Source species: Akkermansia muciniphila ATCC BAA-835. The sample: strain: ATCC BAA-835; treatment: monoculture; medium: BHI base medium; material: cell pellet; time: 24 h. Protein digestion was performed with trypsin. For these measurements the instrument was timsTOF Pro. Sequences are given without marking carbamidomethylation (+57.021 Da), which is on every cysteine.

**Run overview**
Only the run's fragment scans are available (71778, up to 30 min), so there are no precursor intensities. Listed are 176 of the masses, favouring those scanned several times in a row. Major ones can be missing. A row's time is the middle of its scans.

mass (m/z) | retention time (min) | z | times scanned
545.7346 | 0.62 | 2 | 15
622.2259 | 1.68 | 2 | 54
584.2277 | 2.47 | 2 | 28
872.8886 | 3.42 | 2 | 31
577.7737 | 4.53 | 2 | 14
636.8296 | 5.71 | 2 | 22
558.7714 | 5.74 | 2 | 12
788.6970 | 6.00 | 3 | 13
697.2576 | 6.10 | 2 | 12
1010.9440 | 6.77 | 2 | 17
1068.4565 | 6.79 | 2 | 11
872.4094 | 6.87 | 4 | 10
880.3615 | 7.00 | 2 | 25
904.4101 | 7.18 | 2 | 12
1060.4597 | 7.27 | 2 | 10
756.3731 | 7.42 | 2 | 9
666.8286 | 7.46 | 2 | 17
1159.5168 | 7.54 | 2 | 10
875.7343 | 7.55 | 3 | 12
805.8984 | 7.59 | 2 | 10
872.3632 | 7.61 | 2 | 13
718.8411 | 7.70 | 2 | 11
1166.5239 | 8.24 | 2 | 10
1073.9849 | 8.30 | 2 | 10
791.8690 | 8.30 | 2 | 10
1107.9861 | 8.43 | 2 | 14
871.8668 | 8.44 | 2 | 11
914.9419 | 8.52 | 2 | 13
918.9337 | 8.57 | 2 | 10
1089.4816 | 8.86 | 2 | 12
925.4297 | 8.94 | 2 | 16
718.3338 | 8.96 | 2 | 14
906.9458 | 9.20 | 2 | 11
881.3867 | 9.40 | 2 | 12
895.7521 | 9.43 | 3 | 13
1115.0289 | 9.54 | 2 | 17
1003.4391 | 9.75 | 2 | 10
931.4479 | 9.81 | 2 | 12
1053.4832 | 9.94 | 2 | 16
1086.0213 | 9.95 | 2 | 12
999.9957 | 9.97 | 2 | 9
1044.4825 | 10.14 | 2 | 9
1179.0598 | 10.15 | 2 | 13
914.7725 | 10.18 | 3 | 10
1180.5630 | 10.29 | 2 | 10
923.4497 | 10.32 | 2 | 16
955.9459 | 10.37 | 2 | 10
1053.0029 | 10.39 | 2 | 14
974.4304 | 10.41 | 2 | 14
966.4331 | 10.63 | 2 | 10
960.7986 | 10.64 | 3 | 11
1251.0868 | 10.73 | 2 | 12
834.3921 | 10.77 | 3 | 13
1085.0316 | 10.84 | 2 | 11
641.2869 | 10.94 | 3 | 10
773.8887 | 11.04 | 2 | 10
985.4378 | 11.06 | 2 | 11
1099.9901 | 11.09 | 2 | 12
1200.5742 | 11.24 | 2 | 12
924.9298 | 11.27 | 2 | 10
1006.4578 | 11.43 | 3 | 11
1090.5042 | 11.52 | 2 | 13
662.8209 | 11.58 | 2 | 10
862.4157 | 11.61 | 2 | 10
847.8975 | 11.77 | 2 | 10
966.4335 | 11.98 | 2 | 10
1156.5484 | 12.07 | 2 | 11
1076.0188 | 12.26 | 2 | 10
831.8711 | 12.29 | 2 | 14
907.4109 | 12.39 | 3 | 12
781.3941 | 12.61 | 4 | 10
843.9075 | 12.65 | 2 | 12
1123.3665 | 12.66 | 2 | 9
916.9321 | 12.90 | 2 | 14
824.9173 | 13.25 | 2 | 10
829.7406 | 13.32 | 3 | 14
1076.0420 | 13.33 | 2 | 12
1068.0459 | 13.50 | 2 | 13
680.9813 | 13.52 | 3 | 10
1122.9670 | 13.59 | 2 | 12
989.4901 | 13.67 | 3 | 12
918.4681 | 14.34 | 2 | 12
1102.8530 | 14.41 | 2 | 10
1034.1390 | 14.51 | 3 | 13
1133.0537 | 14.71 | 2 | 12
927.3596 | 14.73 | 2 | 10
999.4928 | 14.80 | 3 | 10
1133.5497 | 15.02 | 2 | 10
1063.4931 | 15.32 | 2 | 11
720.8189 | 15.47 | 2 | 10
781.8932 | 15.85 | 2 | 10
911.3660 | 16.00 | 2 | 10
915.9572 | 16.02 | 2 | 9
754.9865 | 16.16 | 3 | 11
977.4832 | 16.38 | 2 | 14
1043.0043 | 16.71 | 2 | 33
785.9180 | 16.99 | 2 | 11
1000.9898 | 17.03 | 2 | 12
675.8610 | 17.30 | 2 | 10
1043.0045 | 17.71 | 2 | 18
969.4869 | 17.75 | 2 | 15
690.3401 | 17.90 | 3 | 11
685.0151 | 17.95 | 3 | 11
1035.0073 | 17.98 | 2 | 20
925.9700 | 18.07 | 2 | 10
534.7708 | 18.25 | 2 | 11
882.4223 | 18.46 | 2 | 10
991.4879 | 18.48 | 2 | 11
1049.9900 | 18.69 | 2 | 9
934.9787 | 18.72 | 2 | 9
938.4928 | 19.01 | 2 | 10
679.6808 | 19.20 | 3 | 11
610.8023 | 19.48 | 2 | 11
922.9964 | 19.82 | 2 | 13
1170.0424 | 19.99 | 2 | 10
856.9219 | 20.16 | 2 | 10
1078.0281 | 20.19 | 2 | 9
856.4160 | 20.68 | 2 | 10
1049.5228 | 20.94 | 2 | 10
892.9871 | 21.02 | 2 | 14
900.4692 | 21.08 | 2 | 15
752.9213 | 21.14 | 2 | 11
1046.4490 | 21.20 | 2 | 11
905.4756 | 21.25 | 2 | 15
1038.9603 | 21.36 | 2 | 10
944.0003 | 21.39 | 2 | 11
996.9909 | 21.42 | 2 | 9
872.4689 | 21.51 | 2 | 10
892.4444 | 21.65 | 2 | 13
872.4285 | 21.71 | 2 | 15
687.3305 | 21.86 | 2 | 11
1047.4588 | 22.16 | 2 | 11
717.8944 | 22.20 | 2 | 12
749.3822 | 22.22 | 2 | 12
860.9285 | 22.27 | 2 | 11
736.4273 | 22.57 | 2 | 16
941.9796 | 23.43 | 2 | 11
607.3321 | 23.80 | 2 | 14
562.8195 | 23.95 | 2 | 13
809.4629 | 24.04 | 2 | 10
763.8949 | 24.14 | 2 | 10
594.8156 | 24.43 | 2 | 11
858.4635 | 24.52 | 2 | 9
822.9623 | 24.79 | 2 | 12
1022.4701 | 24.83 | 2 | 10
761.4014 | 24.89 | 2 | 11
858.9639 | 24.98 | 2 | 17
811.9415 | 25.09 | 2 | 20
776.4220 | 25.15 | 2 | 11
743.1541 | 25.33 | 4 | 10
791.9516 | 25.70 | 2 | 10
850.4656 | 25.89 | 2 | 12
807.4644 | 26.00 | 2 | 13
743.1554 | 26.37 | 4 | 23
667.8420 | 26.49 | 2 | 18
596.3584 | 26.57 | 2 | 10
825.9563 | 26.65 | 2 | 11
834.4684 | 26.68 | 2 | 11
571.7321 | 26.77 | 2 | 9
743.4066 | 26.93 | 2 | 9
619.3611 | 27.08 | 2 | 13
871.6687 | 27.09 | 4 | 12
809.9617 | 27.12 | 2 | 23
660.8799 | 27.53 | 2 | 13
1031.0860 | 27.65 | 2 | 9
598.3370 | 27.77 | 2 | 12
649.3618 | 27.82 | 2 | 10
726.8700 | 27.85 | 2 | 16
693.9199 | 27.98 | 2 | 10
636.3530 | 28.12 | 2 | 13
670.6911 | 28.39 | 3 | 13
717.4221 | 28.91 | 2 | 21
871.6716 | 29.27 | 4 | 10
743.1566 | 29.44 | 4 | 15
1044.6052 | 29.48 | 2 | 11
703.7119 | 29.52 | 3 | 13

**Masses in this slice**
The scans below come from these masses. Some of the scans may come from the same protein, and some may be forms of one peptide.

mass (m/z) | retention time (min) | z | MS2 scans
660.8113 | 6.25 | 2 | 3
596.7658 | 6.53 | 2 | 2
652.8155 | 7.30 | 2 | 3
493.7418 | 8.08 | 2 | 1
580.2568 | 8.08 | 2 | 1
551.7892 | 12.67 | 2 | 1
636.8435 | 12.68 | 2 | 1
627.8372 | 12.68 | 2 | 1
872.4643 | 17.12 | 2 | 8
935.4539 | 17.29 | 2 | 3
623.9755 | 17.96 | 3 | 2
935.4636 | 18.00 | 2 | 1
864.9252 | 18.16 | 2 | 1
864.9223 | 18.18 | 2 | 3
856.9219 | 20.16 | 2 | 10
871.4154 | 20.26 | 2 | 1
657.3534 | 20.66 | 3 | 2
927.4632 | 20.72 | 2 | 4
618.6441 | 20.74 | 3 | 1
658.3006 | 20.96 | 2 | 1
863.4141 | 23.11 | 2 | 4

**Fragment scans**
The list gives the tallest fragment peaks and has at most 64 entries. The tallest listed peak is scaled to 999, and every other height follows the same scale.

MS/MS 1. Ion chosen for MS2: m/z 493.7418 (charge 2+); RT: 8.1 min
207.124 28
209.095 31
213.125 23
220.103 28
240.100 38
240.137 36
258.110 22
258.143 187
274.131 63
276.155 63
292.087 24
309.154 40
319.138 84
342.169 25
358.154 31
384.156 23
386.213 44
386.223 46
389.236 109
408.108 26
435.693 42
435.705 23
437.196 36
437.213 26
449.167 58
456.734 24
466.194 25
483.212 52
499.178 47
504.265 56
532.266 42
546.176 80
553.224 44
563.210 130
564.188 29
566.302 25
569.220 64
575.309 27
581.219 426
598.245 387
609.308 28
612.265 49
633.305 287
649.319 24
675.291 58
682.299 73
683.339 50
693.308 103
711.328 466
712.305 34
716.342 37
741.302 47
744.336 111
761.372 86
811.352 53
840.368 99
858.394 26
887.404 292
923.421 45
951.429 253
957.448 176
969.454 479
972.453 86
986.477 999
Peptide matches:
- GVS[Dehydrated]QEDIEK 85%
Protein: ROK family protein (Amuc_0590, B2UPF0)
What each peak is: 258.143 y_2-18 | 276.155 y_2 | 389.236 y_3 | 466.194 b_5-17 | 483.212 b_5 | 504.265 y_4 | 581.219 b_6-17 | 598.245 b_6 | 633.305 y_5 | 693.308 b_7-18 | 711.328 b_7 | 744.336 y_6-17 | 761.372 y_6 | 840.368 b_8 | 986.477 precursor

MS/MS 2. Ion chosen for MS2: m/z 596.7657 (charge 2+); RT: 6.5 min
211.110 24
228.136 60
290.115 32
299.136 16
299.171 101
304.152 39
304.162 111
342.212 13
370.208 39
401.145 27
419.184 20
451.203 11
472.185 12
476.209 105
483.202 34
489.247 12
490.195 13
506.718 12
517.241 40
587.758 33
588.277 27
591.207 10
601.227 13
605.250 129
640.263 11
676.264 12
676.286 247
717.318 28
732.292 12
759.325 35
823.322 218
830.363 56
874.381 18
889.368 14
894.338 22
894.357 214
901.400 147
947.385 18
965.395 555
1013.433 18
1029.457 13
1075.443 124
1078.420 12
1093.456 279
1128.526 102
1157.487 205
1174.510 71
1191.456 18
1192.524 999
Peptide matches:
- VQAAM[Oxidation]AEGDER 99%
Protein: ROK family protein (Amuc_0590, B2UPF0)
What each peak is: 211.110 b_2-17 | 228.136 b_2 | 290.115 internal AAM[Oxidation] | 299.171 b_3 | 304.162 y_2 | 342.212 a_4 | 370.208 b_4 | 419.184 y_3 | 451.203 y_9-64^2 | 476.209 y_4 | 483.202 y_9^2 | 489.247 a_5 | 517.241 b_5 | 587.758 precursor-18^2 | 588.277 b_6 | 605.250 y_5 | 676.286 y_6 | 717.318 b_7 | 759.325 y_7-64 | 823.322 y_7 | 830.363 y_8-64 | 889.368 b_9 | 894.357 y_8 | 901.400 y_9-64 | 947.385 y_9-18 | 965.395 y_9 | 1029.457 y_10-64 | 1075.443 y_10-18 | 1093.456 y_10 | 1192.524 precursor

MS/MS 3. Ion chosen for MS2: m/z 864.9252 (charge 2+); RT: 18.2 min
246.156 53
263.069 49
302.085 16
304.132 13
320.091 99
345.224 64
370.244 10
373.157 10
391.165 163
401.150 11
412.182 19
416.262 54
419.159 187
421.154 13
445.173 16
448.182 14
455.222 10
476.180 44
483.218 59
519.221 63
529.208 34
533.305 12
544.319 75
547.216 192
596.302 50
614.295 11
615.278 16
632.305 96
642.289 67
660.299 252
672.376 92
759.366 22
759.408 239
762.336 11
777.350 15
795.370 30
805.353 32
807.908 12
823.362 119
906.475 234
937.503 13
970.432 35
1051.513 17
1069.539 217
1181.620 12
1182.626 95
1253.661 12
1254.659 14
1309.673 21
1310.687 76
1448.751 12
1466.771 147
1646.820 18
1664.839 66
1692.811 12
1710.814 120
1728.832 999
Peptide matches:
- DM[Oxidation]GVGALYFSQQAVAR 90%
Protein: ROK family protein (Amuc_0590, B2UPF0)
What each peak is: 246.156 y_2 | 263.069 b_2 | 304.132 internal M[Oxidation]GV | 320.091 b_3 | 345.224 y_3 | 391.165 a_4 | 401.150 b_4-18 | 412.182 b_5-64 | 416.262 y_4 | 419.159 b_4 | 448.182 a_5 | 476.180 b_5 | 483.218 b_6-64 | 519.221 a_6 | 529.208 b_6-18 | 544.319 y_5 | 547.216 b_6 | 596.302 b_7-64 | 632.305 a_7 | 642.289 b_7-18 | 660.299 b_7 | 672.376 y_6 | 759.366 b_8-64 | 759.408 y_7 | 795.370 a_8 | 805.353 b_8-18 | 823.362 b_8 | 906.475 y_8 | 970.432 b_9 | 1069.539 y_9 | 1182.626 y_10 | 1253.661 y_11 | 1254.659 y_11+i | 1310.687 y_12 | 1448.751 y_14-18 | 1466.771 y_14 | 1728.832 precursor

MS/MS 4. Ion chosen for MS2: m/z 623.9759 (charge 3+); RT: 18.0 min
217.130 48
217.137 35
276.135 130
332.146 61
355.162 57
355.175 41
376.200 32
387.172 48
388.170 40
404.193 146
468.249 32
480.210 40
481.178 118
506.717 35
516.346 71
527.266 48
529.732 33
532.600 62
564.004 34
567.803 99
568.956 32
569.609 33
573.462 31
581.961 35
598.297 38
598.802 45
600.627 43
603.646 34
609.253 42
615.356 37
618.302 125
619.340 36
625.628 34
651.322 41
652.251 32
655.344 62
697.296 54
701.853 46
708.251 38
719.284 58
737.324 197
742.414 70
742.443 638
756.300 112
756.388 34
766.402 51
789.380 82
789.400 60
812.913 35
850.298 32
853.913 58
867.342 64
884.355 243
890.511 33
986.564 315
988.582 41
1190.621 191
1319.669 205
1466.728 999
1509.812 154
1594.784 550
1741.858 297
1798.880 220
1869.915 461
Peptide matches:
- AGFQFEGM[Oxidation]PFPEQLKK 99%
Protein: ROK family protein (Amuc_0590, B2UPF0)
What each peak is: 276.135 b_3 | 355.162 internal PEQ | 376.200 a_4 | 387.172 b_4-17 | 404.193 b_4 | 516.346 y_4 | 618.302 precursor-17^3 | 651.322 y_11-18^2 | 737.324 b_7 | 742.443 y_6 | 789.380 y_13-17^2 | 867.342 b_8-17 | 884.355 b_8 | 986.564 y_8 | 1190.621 y_10 | 1319.669 y_11 | 1466.728 y_12 | 1594.784 y_13 | 1741.858 y_14 | 1798.880 y_15 | 1869.915 precursor

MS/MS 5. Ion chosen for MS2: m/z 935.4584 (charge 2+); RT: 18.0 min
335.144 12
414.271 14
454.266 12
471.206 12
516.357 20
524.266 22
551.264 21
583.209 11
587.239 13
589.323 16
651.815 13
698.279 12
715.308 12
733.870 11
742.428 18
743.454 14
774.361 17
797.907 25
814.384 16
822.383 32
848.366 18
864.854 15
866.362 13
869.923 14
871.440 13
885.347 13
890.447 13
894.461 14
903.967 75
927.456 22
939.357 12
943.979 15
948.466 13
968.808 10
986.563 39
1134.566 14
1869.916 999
Peptide matches:
- AGFQFEGM[Oxidation]PFPEQLKK 90%
Protein: ROK family protein (Amuc_0590, B2UPF0)
What each peak is: 516.357 y_4 | 551.264 b_5 | 651.815 y_11-17^2 | 733.870 y_12^2 | 797.907 y_13^2 | 866.362 b_8-18 | 871.440 y_14^2 | 986.563 y_8

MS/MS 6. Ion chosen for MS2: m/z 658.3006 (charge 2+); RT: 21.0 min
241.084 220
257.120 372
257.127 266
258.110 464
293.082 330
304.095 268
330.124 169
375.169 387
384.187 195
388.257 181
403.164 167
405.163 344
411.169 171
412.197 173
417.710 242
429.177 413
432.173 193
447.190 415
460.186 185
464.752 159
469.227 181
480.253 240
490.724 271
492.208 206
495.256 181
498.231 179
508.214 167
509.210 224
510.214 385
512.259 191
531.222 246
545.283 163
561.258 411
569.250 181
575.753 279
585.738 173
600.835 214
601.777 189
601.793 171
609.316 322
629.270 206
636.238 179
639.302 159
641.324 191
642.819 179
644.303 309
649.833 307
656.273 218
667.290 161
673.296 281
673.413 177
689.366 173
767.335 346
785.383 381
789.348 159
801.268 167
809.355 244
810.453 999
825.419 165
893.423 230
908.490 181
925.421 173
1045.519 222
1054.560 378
Peptide matches:
- DMGVGALYFSQQ 70%
Protein: ROK family protein (Amuc_0590, B2UPF0), if the peptide is right
What each peak is: 258.110 y_2-17 | 304.095 b_3 | 375.169 a_4 | 403.164 b_4 | 460.186 b_5 | 492.208 y_4-17 | 531.222 b_6 | 644.303 b_7 | 785.383 y_6 | 789.348 b_8-18

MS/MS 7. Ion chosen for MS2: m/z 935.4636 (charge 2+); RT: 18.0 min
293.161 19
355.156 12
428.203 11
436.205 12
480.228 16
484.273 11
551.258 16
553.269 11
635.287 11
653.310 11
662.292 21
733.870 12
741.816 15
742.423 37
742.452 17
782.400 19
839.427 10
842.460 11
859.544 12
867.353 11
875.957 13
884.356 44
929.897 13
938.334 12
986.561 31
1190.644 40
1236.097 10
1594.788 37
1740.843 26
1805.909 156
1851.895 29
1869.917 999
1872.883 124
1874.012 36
The same neutral mass as scan 4, at another charge and at about the same time. The peaks in common include that scan's b_8, y_6, y_8 and y_13.
Peptide matches:
- AGFQFEGM[Oxidation]PFPEQLKK 90%
Protein: ROK family protein (Amuc_0590, B2UPF0)
What each peak is: 551.258 b_5 | 662.292 b_6-18 | 733.870 y_12^2 | 742.452 y_6 | 884.356 b_8 | 986.561 y_8 | 1594.788 y_13 | 1869.917 precursor

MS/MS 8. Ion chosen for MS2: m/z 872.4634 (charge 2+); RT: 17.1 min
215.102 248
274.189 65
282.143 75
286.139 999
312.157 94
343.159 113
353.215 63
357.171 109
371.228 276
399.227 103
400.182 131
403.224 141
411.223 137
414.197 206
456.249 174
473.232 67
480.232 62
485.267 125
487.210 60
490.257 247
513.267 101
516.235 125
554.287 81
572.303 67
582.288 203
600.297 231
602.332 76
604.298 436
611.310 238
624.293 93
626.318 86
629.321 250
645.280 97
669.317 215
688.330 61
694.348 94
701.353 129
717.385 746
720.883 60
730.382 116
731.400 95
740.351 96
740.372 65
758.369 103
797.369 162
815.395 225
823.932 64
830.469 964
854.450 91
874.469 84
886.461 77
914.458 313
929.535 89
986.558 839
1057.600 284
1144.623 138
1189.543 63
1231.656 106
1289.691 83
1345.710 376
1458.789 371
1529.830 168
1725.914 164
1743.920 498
Peptide matches:
- VDAIGGSSAGVIINSEVR 99%
Protein: ROK family protein (Amuc_0590, B2UPF0)
What each peak is: 215.102 b_2 | 274.189 y_2 | 286.139 b_3 | 371.228 a_4 | 399.227 b_4 | 403.224 y_3 | 456.249 b_5 | 473.232 y_4-17 | 485.267 y_9-17^2 | 490.257 y_4 | 513.267 b_6 | 572.303 a_7 | 582.288 b_7-18 | 600.297 b_7 | 604.298 y_5 | 669.317 b_8-18 | 717.385 y_6 | 720.883 y_15-18^2 | 740.351 b_9-18 | 758.369 b_9 | 797.369 b_10-18 | 815.395 b_10 | 830.469 y_7 | 886.461 a_11 | 914.458 b_11 | 929.535 y_8 | 986.558 y_9 | 1057.600 y_10 | 1144.623 y_11 | 1231.656 y_12 | 1345.710 y_14 | 1458.789 y_15 | 1529.830 y_16 | 1743.920 precursor

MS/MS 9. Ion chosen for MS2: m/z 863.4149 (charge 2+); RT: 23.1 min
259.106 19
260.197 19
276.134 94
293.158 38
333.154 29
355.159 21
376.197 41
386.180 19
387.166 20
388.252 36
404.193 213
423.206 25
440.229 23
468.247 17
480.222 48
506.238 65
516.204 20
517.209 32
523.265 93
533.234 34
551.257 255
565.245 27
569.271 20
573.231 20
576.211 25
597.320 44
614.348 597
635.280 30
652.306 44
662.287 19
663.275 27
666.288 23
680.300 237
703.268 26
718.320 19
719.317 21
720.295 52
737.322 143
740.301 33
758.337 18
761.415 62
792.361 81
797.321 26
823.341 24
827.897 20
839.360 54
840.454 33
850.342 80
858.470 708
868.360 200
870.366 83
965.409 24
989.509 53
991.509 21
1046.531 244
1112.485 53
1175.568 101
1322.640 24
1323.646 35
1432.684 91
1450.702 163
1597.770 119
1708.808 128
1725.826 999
Against scan 4, the neutral mass is about 144.09 Da lighter. The peaks in common include scan 4's b_3, b_4 and b_7. Moved by the same mass: scan 4's y_10 to 1046.531 (y_9 here), y_11 to 1175.568 (y_10 here), y_12 to 1322.640 (y_11 here), y_13 to 1450.702 (y_12 here), y_14 to 1597.770 (y_13 here).
Peptide matches:
- AGFQFEGMPFPEQLK 99%
Protein: ROK family protein (Amuc_0590, B2UPF0)
What each peak is: 260.197 y_2 | 276.134 b_3 | 333.154 internal GFQ | 355.159 internal PEQ | 376.197 a_4 | 386.180 b_4-18 | 387.166 b_4-17 | 388.252 y_3 | 404.193 b_4 | 468.247 internal PEQL | 480.222 internal GFQF | 523.265 a_5 | 551.257 b_5 | 597.320 y_5-17 | 614.348 y_5 | 652.306 a_6 | 662.287 b_6-18 | 663.275 b_6-17 | 680.300 b_6 | 719.317 b_7-18 | 720.295 b_7-17 | 737.322 b_7 | 761.415 y_6 | 827.897 y_14^2 | 840.454 y_7-18 | 850.342 b_8-18 | 858.470 y_7 | 868.360 b_8 | 965.409 b_9 | 989.509 y_8 | 1046.531 y_9 | 1112.485 b_10 | 1175.568 y_10 | 1322.640 y_11 | 1323.646 y_11+i | 1432.684 y_12-18 | 1450.702 y_12 | 1597.770 y_13 | 1725.826 precursor

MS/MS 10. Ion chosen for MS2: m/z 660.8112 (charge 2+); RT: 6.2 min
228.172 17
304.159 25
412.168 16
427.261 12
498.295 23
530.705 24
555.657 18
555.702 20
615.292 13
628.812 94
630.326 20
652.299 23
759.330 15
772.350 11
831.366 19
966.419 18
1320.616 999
Compared with scan 2, this peptide measures about 128.09 Da heavier. Shared peaks include that scan's y_2. Shifted by that mass: that scan's b_3 to 427.261 (b_4 here), b_4 to 498.295 (b_5 here).
Peptide matches:
- KVQAAM[Oxidation]AEGDER 90%
Protein: ROK family protein (Amuc_0590, B2UPF0)
What each peak is: 228.172 b_2 | 304.159 y_2 | 412.168 y_7^2 | 427.261 b_4 | 498.295 b_5 | 628.812 precursor-64^2 | 652.299 precursor-17^2 | 1320.616 precursor

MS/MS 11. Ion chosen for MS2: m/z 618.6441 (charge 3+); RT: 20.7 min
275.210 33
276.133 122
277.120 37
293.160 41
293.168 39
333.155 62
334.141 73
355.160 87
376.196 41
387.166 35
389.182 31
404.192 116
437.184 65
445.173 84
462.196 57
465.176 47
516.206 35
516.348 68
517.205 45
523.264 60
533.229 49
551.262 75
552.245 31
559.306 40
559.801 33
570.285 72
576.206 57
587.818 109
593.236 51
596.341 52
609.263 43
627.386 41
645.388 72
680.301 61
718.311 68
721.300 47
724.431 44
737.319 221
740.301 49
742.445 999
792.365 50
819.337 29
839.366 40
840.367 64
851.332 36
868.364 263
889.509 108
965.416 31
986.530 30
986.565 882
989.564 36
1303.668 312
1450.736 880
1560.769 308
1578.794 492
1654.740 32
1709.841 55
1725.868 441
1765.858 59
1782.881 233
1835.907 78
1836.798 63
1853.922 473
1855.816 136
Against scan 5, the neutral mass is about 15.99 Da lighter. Shared peaks include that scan's b_5, y_4 and y_8.
Peptide matches:
- AGFQFEGMPFPEQLKK 99%
Protein: ROK family protein (Amuc_0590, B2UPF0)
What each peak is: 275.210 y_2 | 276.133 b_3 | 277.120 internal FE | 333.155 internal GFQ | 334.141 internal FEG | 355.160 internal PEQ | 376.196 a_4 | 387.166 b_4-17 | 404.192 b_4 | 462.196 internal QFEG | 465.176 internal FEGM | 516.348 y_4 | 523.264 a_5 | 551.262 b_5 | 552.245 internal FQFE | 559.306 y_9^2 | 587.818 y_10^2 | 596.341 internal PEQLK | 627.386 y_5-18 | 645.388 y_5 | 680.301 b_6 | 724.431 y_6-18 | 737.319 b_7 | 742.445 y_6 | 840.367 a_8 | 851.332 b_8-17 | 868.364 b_8 | 889.509 y_7 | 965.416 b_9 | 986.565 y_8 | 1303.668 y_11 | 1450.736 y_12 | 1560.769 y_13-18 | 1578.794 y_13 | 1725.868 y_14 | 1765.858 y_15-17 | 1782.881 y_15 | 1853.922 precursor

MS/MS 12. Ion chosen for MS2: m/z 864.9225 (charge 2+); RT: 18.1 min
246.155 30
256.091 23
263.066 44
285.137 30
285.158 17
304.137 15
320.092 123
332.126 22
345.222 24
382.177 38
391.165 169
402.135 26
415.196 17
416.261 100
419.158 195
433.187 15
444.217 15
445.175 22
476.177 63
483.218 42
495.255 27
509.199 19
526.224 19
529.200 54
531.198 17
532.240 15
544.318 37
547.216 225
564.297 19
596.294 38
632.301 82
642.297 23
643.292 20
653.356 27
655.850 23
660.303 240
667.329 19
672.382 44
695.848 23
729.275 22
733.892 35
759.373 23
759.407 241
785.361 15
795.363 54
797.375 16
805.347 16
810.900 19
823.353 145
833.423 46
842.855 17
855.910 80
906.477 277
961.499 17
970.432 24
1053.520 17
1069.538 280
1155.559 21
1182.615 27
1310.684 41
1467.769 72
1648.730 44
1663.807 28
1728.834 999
Same precursor as scan 3 and at about the same time. The peaks in common include scan 3's y_4, y_5, y_6, y_7, y_8, y_9, y_10 and y_12.
Peptide matches:
- DM[Oxidation]GVGALYFSQQAVAR 99%
Protein: ROK family protein (Amuc_0590, B2UPF0)
What each peak is: 246.155 y_2 | 256.091 b_3-64 | 263.066 b_2 | 320.092 b_3 | 345.222 y_3 | 391.165 a_4 | 415.196 internal SQQA | 416.261 y_4 | 419.158 b_4 | 476.177 b_5 | 483.218 b_6-64 | 495.255 internal ALYF | 526.224 internal YFSQ | 529.200 b_6-18 | 544.318 y_5 | 547.216 b_6 | 632.301 a_7 | 642.297 b_7-18 | 655.850 y_12^2 | 660.303 b_7 | 672.382 y_6 | 733.892 y_14^2 | 759.407 y_7 | 795.363 a_8 | 805.347 b_8-18 | 823.353 b_8 | 855.910 precursor-18^2 | 906.477 y_8 | 970.432 b_9 | 1069.538 y_9 | 1182.615 y_10 | 1310.684 y_12 | 1728.834 precursor

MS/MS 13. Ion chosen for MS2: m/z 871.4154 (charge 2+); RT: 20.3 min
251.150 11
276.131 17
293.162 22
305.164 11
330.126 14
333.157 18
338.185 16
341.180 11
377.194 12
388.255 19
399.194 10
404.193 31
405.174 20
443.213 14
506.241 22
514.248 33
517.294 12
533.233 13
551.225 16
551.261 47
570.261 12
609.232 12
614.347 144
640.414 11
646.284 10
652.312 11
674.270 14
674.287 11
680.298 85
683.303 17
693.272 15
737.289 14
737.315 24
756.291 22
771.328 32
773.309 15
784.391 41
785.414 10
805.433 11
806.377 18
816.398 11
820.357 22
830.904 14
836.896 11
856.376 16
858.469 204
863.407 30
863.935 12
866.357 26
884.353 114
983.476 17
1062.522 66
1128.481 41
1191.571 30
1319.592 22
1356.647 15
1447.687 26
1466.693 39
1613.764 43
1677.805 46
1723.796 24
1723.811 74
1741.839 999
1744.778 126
Relative to scan 9, this peptide measures about 16.00 Da heavier. Shared peaks include scan 9's b_3, b_4, b_5, b_6, b_7, y_3, y_5 and y_7. Moved by the same mass: that scan's b_8 to 884.353, b_10 to 1128.481, y_9 to 1062.522, y_10 to 1191.571, y_12 to 1466.693.
Peptide matches:
- AGFQFEGM[Oxidation]PFPEQLK 99%
Protein: ROK family protein (Amuc_0590, B2UPF0)
What each peak is: 276.131 b_3 | 333.157 internal GFQ | 388.255 y_3 | 404.193 b_4 | 405.174 internal QFE | 517.294 y_4 | 551.261 b_5 | 614.347 y_5 | 680.298 b_6 | 737.315 b_7 | 820.357 b_8-64 | 858.469 y_7 | 866.357 b_8-18 | 884.353 b_8 | 1062.522 y_9 | 1128.481 b_10 | 1191.571 y_10 | 1466.693 y_12 | 1613.764 y_13

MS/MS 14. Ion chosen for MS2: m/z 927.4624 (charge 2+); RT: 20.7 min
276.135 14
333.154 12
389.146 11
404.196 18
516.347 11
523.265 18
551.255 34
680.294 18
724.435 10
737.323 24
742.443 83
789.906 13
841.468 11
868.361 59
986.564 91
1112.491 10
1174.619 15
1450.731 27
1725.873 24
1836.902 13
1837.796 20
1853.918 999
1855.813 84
Same neutral mass as scan 11, at another charge and at about the same time. The peaks in common include that scan's b_6, b_7, b_8, y_4, y_6, y_8, y_12 and y_14.
Peptide matches:
- AGFQFEGMPFPEQLKK 99%
Protein: ROK family protein (Amuc_0590, B2UPF0)
What each peak is: 276.135 b_3 | 333.154 internal GFQ | 404.196 b_4 | 516.347 y_4 | 523.265 a_5 | 551.255 b_5 | 680.294 b_6 | 724.435 y_6-18 | 737.323 b_7 | 742.443 y_6 | 789.906 y_13^2 | 868.361 b_8 | 986.564 y_8 | 1112.491 b_10 | 1174.619 y_10 | 1450.731 y_12 | 1725.873 y_14 | 1853.918 precursor

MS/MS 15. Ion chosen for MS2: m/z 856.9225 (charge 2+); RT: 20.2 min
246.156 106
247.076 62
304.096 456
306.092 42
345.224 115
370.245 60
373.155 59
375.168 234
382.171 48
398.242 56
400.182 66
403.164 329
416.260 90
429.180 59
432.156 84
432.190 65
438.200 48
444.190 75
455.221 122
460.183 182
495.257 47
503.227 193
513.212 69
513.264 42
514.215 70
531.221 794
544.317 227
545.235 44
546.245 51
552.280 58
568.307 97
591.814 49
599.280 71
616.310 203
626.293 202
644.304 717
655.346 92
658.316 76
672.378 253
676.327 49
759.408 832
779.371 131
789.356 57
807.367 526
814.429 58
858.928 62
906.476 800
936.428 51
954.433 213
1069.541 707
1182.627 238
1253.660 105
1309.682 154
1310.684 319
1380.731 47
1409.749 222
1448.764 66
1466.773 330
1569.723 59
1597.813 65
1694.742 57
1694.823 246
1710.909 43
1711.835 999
Relative to scan 12, the neutral mass is about 16.00 Da lighter. The peaks in common include that scan's y_4, y_5, y_6, y_7, y_8, y_9, y_10 and y_12. Shifted by that mass: that scan's b_3 to 304.096, b_4 to 403.164, b_5 to 460.183, b_6 to 531.221, b_7 to 644.304.
Peptide matches:
- DMGVGALYFSQQAVAR 99%
Protein: ROK family protein (Amuc_0590, B2UPF0)
What each peak is: 246.156 y_2 | 247.076 b_2 | 304.096 b_3 | 345.224 y_3 | 375.168 a_4 | 403.164 b_4 | 416.260 y_4 | 432.190 a_5 | 460.183 b_5 | 495.257 internal ALYF | 503.227 a_6 | 513.212 b_6-18 | 531.221 b_6 | 544.317 y_5 | 591.814 y_10^2 | 616.310 a_7 | 626.293 b_7-18 | 644.304 b_7 | 655.346 y_6-17 | 672.378 y_6 | 759.408 y_7 | 779.371 a_8 | 789.356 b_8-18 | 807.367 b_8 | 906.476 y_8 | 936.428 b_9-18 | 954.433 b_9 | 1069.541 y_9 | 1182.627 y_10 | 1253.660 y_11 | 1310.684 y_12 | 1409.749 y_13 | 1448.764 y_14-18 | 1466.773 y_14 | 1597.813 y_15

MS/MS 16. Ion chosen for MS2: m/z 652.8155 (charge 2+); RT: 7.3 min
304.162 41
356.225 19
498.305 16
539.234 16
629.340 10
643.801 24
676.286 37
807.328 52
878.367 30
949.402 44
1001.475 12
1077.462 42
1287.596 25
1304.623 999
Against scan 2, the neutral mass is about 112.10 Da heavier. The peaks in common include scan 2's y_2 and y_6. Moved by the same mass: scan 2's b_5 to 629.340 (b_6 here), b_9 to 1001.475 (b_10 here).
Peptide matches:
- KVQAAMAEGDER 99%
Protein: ROK family protein (Amuc_0590, B2UPF0)
What each peak is: 304.162 y_2 | 356.225 b_3 | 498.305 b_5 | 539.234 y_10^2 | 629.340 b_6 | 643.801 precursor-18^2 | 676.286 y_6 | 807.328 y_7 | 878.367 y_8 | 949.402 y_9 | 1001.475 b_10 | 1077.462 y_10 | 1304.623 precursor

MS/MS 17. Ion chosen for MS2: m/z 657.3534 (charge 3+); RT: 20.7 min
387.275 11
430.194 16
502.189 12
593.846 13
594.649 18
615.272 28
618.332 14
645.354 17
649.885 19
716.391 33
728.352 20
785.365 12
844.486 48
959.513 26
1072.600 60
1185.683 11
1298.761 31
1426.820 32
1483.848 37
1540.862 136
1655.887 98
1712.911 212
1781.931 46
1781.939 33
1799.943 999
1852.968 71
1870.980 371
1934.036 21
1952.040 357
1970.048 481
Peptide matches:
- VASGDGGQIIIDKAEEVLR 99%
Protein: ROK family protein (Amuc_0590, B2UPF0)
What each peak is: 430.194 b_5 | 645.354 y_5 | 649.885 y_11^2 | 716.391 y_6 | 844.486 y_7 | 959.513 y_8 | 1072.600 y_9 | 1185.683 y_10 | 1298.761 y_11 | 1426.820 y_12 | 1483.848 y_13 | 1540.862 y_14 | 1655.887 y_15 | 1712.911 y_16 | 1781.939 y_17-18 | 1799.943 y_17 | 1852.968 y_18-18 | 1870.980 y_18 | 1970.048 precursor

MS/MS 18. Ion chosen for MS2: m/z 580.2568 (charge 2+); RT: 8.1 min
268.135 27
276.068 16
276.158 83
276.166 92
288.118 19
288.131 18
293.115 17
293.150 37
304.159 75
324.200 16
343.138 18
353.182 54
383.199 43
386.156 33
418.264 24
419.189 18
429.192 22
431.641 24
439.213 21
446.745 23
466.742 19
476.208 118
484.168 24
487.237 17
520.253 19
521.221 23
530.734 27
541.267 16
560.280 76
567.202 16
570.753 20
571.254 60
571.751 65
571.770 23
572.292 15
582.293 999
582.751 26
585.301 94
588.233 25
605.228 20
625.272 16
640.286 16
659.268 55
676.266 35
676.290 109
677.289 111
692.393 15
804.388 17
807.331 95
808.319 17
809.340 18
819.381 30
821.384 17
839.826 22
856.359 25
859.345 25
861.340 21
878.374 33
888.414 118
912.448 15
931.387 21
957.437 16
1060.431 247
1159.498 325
Against scan 2, this peptide measures about 33.02 Da lighter. Shared peaks include scan 2's y_2, y_3, y_4 and y_6. Shifted by that mass: scan 2's b_9 to 856.359, y_10 to 1060.431.
Peptide matches:
- VQ[Ammonia-loss]AAMAEGDER 75%
Protein: ROK family protein (Amuc_0590, B2UPF0), if the peptide is right
What each peak is: 304.159 y_2 | 353.182 b_4 | 419.189 y_3 | 476.208 y_4 | 571.254 precursor-18^2 | 571.751 precursor-17^2 | 588.233 y_5-17 | 659.268 y_6-17 | 676.290 y_6 | 807.331 y_7 | 856.359 b_9 | 861.340 y_8-17 | 878.374 y_8 | 931.387 y_9-18 | 1060.431 y_10 | 1159.498 precursor

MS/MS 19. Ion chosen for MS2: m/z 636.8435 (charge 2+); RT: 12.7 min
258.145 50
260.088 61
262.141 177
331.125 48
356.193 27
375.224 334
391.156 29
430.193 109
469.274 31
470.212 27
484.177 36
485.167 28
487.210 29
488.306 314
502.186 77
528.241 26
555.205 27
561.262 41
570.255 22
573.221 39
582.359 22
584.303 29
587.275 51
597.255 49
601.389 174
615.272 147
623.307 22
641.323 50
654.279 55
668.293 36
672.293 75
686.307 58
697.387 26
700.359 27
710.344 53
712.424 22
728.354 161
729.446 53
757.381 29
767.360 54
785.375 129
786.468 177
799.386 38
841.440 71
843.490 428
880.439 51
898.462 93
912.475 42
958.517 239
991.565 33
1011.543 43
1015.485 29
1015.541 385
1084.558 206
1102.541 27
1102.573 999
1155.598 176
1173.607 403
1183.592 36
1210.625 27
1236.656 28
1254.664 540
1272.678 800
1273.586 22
Compared with scan 17, the neutral mass is about 697.37 Da lighter. Shared peaks include that scan's b_5. Moved by the same mass: scan 17's y_8 to 262.141 (y_2 here), y_10 to 488.306 (y_4 here), y_11 to 601.389 (y_5 here), y_12 to 729.446 (y_6 here), y_13 to 786.468 (y_7 here).
Peptide matches:
- VASGDGGQIIIDK 99%
Protein: ROK family protein (Amuc_0590, B2UPF0)
What each peak is: 258.145 b_3 | 260.088 internal SGD | 262.141 y_2 | 331.125 internal ASGD | 356.193 internal GGQI | 375.224 y_3 | 430.193 b_5 | 487.210 b_6 | 488.306 y_4 | 601.389 y_5 | 654.279 b_8-18 | 672.293 b_8 | 712.424 y_6-17 | 729.446 y_6 | 757.381 a_9 | 767.360 b_9-18 | 785.375 b_9 | 786.468 y_7 | 843.490 y_8 | 880.439 b_10-18 | 898.462 b_10 | 958.517 y_9 | 1011.543 b_11 | 1015.541 y_10 | 1084.558 y_11-18 | 1102.573 y_11 | 1155.598 y_12-18 | 1173.607 y_12 | 1272.678 precursor

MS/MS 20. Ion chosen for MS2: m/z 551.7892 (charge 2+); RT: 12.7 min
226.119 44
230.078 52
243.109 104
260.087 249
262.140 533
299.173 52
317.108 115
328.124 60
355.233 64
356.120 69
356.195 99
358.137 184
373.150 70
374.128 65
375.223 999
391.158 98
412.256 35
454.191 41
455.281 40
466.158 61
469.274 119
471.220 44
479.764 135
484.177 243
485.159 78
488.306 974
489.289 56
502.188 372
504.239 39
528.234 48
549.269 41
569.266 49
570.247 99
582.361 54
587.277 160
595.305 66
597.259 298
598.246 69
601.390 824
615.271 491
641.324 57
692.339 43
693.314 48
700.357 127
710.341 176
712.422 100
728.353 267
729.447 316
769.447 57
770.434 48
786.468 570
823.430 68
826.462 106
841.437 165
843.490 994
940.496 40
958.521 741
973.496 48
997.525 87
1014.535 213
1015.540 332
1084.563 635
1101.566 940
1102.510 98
Compared with scan 19, this peptide measures about 170.11 Da lighter. Shared peaks include that scan's y_3, y_4, y_5, y_6, y_7, y_8, y_9 and y_10. Moved by the same mass: scan 19's b_5 to 260.087 (b_3 here), b_6 to 317.108 (b_4 here), b_8 to 502.188 (b_6 here), b_9 to 615.271 (b_7 here), b_10 to 728.353 (b_8 here).
Peptide matches:
- SGDGGQIIIDK 99%
Protein: ROK family protein (Amuc_0590, B2UPF0)
What each peak is: 230.078 internal GDG | 243.109 internal GGQ | 260.087 b_3 | 262.140 y_2 | 299.173 internal GQI | 317.108 b_4 | 355.233 internal QII | 356.120 b_5-18 | 358.137 internal DGGQ | 374.128 b_5 | 375.223 y_3 | 412.256 internal GQII | 455.281 internal IIID | 479.764 y_9^2 | 484.177 b_6-18 | 485.159 b_6-17 | 488.306 y_4 | 502.188 b_6 | 587.277 a_7 | 597.259 b_7-18 | 598.246 b_7-17 | 601.390 y_5 | 615.271 b_7 | 700.357 a_8 | 710.341 b_8-18 | 712.422 y_6-17 | 728.353 b_8 | 729.447 y_6 | 769.447 y_7-17 | 786.468 y_7 | 823.430 b_9-18 | 826.462 y_8-17 | 841.437 b_9 | 843.490 y_8 | 958.521 y_9 | 997.525 y_10-18 | 1015.540 y_10

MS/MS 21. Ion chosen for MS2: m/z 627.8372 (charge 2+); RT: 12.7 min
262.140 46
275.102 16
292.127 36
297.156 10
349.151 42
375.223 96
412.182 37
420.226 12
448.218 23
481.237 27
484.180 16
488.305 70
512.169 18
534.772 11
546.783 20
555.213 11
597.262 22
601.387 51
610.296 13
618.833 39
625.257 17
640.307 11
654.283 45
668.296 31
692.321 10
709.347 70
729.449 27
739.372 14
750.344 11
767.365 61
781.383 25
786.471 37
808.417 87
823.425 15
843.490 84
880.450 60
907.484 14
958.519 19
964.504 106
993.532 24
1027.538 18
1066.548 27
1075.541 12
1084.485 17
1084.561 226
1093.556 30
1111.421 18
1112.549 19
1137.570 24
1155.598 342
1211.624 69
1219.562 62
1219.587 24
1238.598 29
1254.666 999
Compared with scan 19, this peptide measures about 18.01 Da lighter. The peaks in common include that scan's y_2, y_3, y_4, y_5, y_6, y_7, y_8 and y_9. Shifted by that mass: that scan's b_5 to 412.182, b_8 to 654.283, b_9 to 767.365, b_10 to 880.450, b_11 to 993.532.
Peptide matches:
- VAS[Dehydrated]GDGGQIIIDK 85%
Protein: ROK family protein (Amuc_0590, B2UPF0)
What each peak is: 262.140 y_2 | 297.156 b_4 | 375.223 y_3 | 412.182 b_5 | 488.305 y_4 | 601.387 y_5 | 618.833 precursor-18^2 | 654.283 b_8 | 729.449 y_6 | 739.372 a_9 | 750.344 b_9-17 | 767.365 b_9 | 786.471 y_7 | 843.490 y_8 | 880.450 b_10 | 958.519 y_9 | 993.532 b_11 | 1066.548 y_11-18 | 1084.561 y_11 | 1155.598 y_12 | 1254.666 precursor

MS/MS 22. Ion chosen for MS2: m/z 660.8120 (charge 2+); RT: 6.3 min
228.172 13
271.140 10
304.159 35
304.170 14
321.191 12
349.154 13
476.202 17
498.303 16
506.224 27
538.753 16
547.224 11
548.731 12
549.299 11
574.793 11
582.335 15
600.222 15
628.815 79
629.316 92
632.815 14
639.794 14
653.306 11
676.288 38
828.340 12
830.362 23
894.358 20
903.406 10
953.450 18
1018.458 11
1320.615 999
Same precursor as scan 10 and at about the same time. The peaks in common include that scan's b_2, b_5 and y_2.
Peptide matches:
- KVQAAM[Oxidation]AEGDER 90%
Protein: ROK family protein (Amuc_0590, B2UPF0)
What each peak is: 228.172 b_2 | 304.159 y_2 | 476.202 y_4 | 498.303 b_5 | 547.224 y_10^2 | 628.815 precursor-64^2 | 629.316 precursor-64^2+i | 676.288 y_6 | 830.362 y_8-64 | 894.358 y_8 | 1320.615 precursor

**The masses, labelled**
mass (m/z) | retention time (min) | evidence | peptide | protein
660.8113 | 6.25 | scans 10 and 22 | KVQAAM[Oxidation]AEGDER | ROK family protein (B2UPF0)
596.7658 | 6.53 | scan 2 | VQAAM[Oxidation]AEGDER | ROK family protein (B2UPF0)
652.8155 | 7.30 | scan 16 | KVQAAMAEGDER | ROK family protein (B2UPF0)
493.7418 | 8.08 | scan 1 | GVS[Dehydrated]QEDIEK | ROK family protein (B2UPF0)
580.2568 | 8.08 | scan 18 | VQ[Ammonia-loss]AAMAEGDER (uncertain) | ROK family protein (B2UPF0), if the peptide is right
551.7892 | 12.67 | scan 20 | SGDGGQIIIDK | ROK family protein (B2UPF0)
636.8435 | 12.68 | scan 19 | VASGDGGQIIIDK | ROK family protein (B2UPF0)
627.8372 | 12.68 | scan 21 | VAS[Dehydrated]GDGGQIIIDK | ROK family protein (B2UPF0)
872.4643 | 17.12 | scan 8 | VDAIGGSSAGVIINSEVR | ROK family protein (B2UPF0)
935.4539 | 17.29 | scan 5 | AGFQFEGM[Oxidation]PFPEQLKK | ROK family protein (B2UPF0)
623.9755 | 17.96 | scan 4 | AGFQFEGM[Oxidation]PFPEQLKK | ROK family protein (B2UPF0)
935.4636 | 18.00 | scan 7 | AGFQFEGM[Oxidation]PFPEQLKK | ROK family protein (B2UPF0)
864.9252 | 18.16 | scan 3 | DM[Oxidation]GVGALYFSQQAVAR | ROK family protein (B2UPF0)
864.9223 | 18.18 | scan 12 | DM[Oxidation]GVGALYFSQQAVAR | ROK family protein (B2UPF0)
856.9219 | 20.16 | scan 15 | DMGVGALYFSQQAVAR | ROK family protein (B2UPF0)
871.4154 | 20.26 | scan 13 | AGFQFEGM[Oxidation]PFPEQLK | ROK family protein (B2UPF0)
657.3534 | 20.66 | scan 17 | VASGDGGQIIIDKAEEVLR | ROK family protein (B2UPF0)
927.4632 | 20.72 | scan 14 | AGFQFEGMPFPEQLKK | ROK family protein (B2UPF0)
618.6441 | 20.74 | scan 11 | AGFQFEGMPFPEQLKK | ROK family protein (B2UPF0)
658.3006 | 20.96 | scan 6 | DMGVGALYFSQQ (uncertain) | ROK family protein (B2UPF0), if the peptide is right
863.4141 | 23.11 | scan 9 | AGFQFEGMPFPEQLK | ROK family protein (B2UPF0)

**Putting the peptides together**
- Scans 1, 2, 3, 4, 5, 7, 8, 9, 10, 11, 12, 13, 14, 15, 16, 17, 19, 20, 21 and 22: 10 peptides of ROK family protein (Amuc_0590, B2UPF0). These scans cover residues 210-227, 234-242, 329-344, 349-375 and 409-427 of its 460 residues. Scans 6 and 18 may belong here too.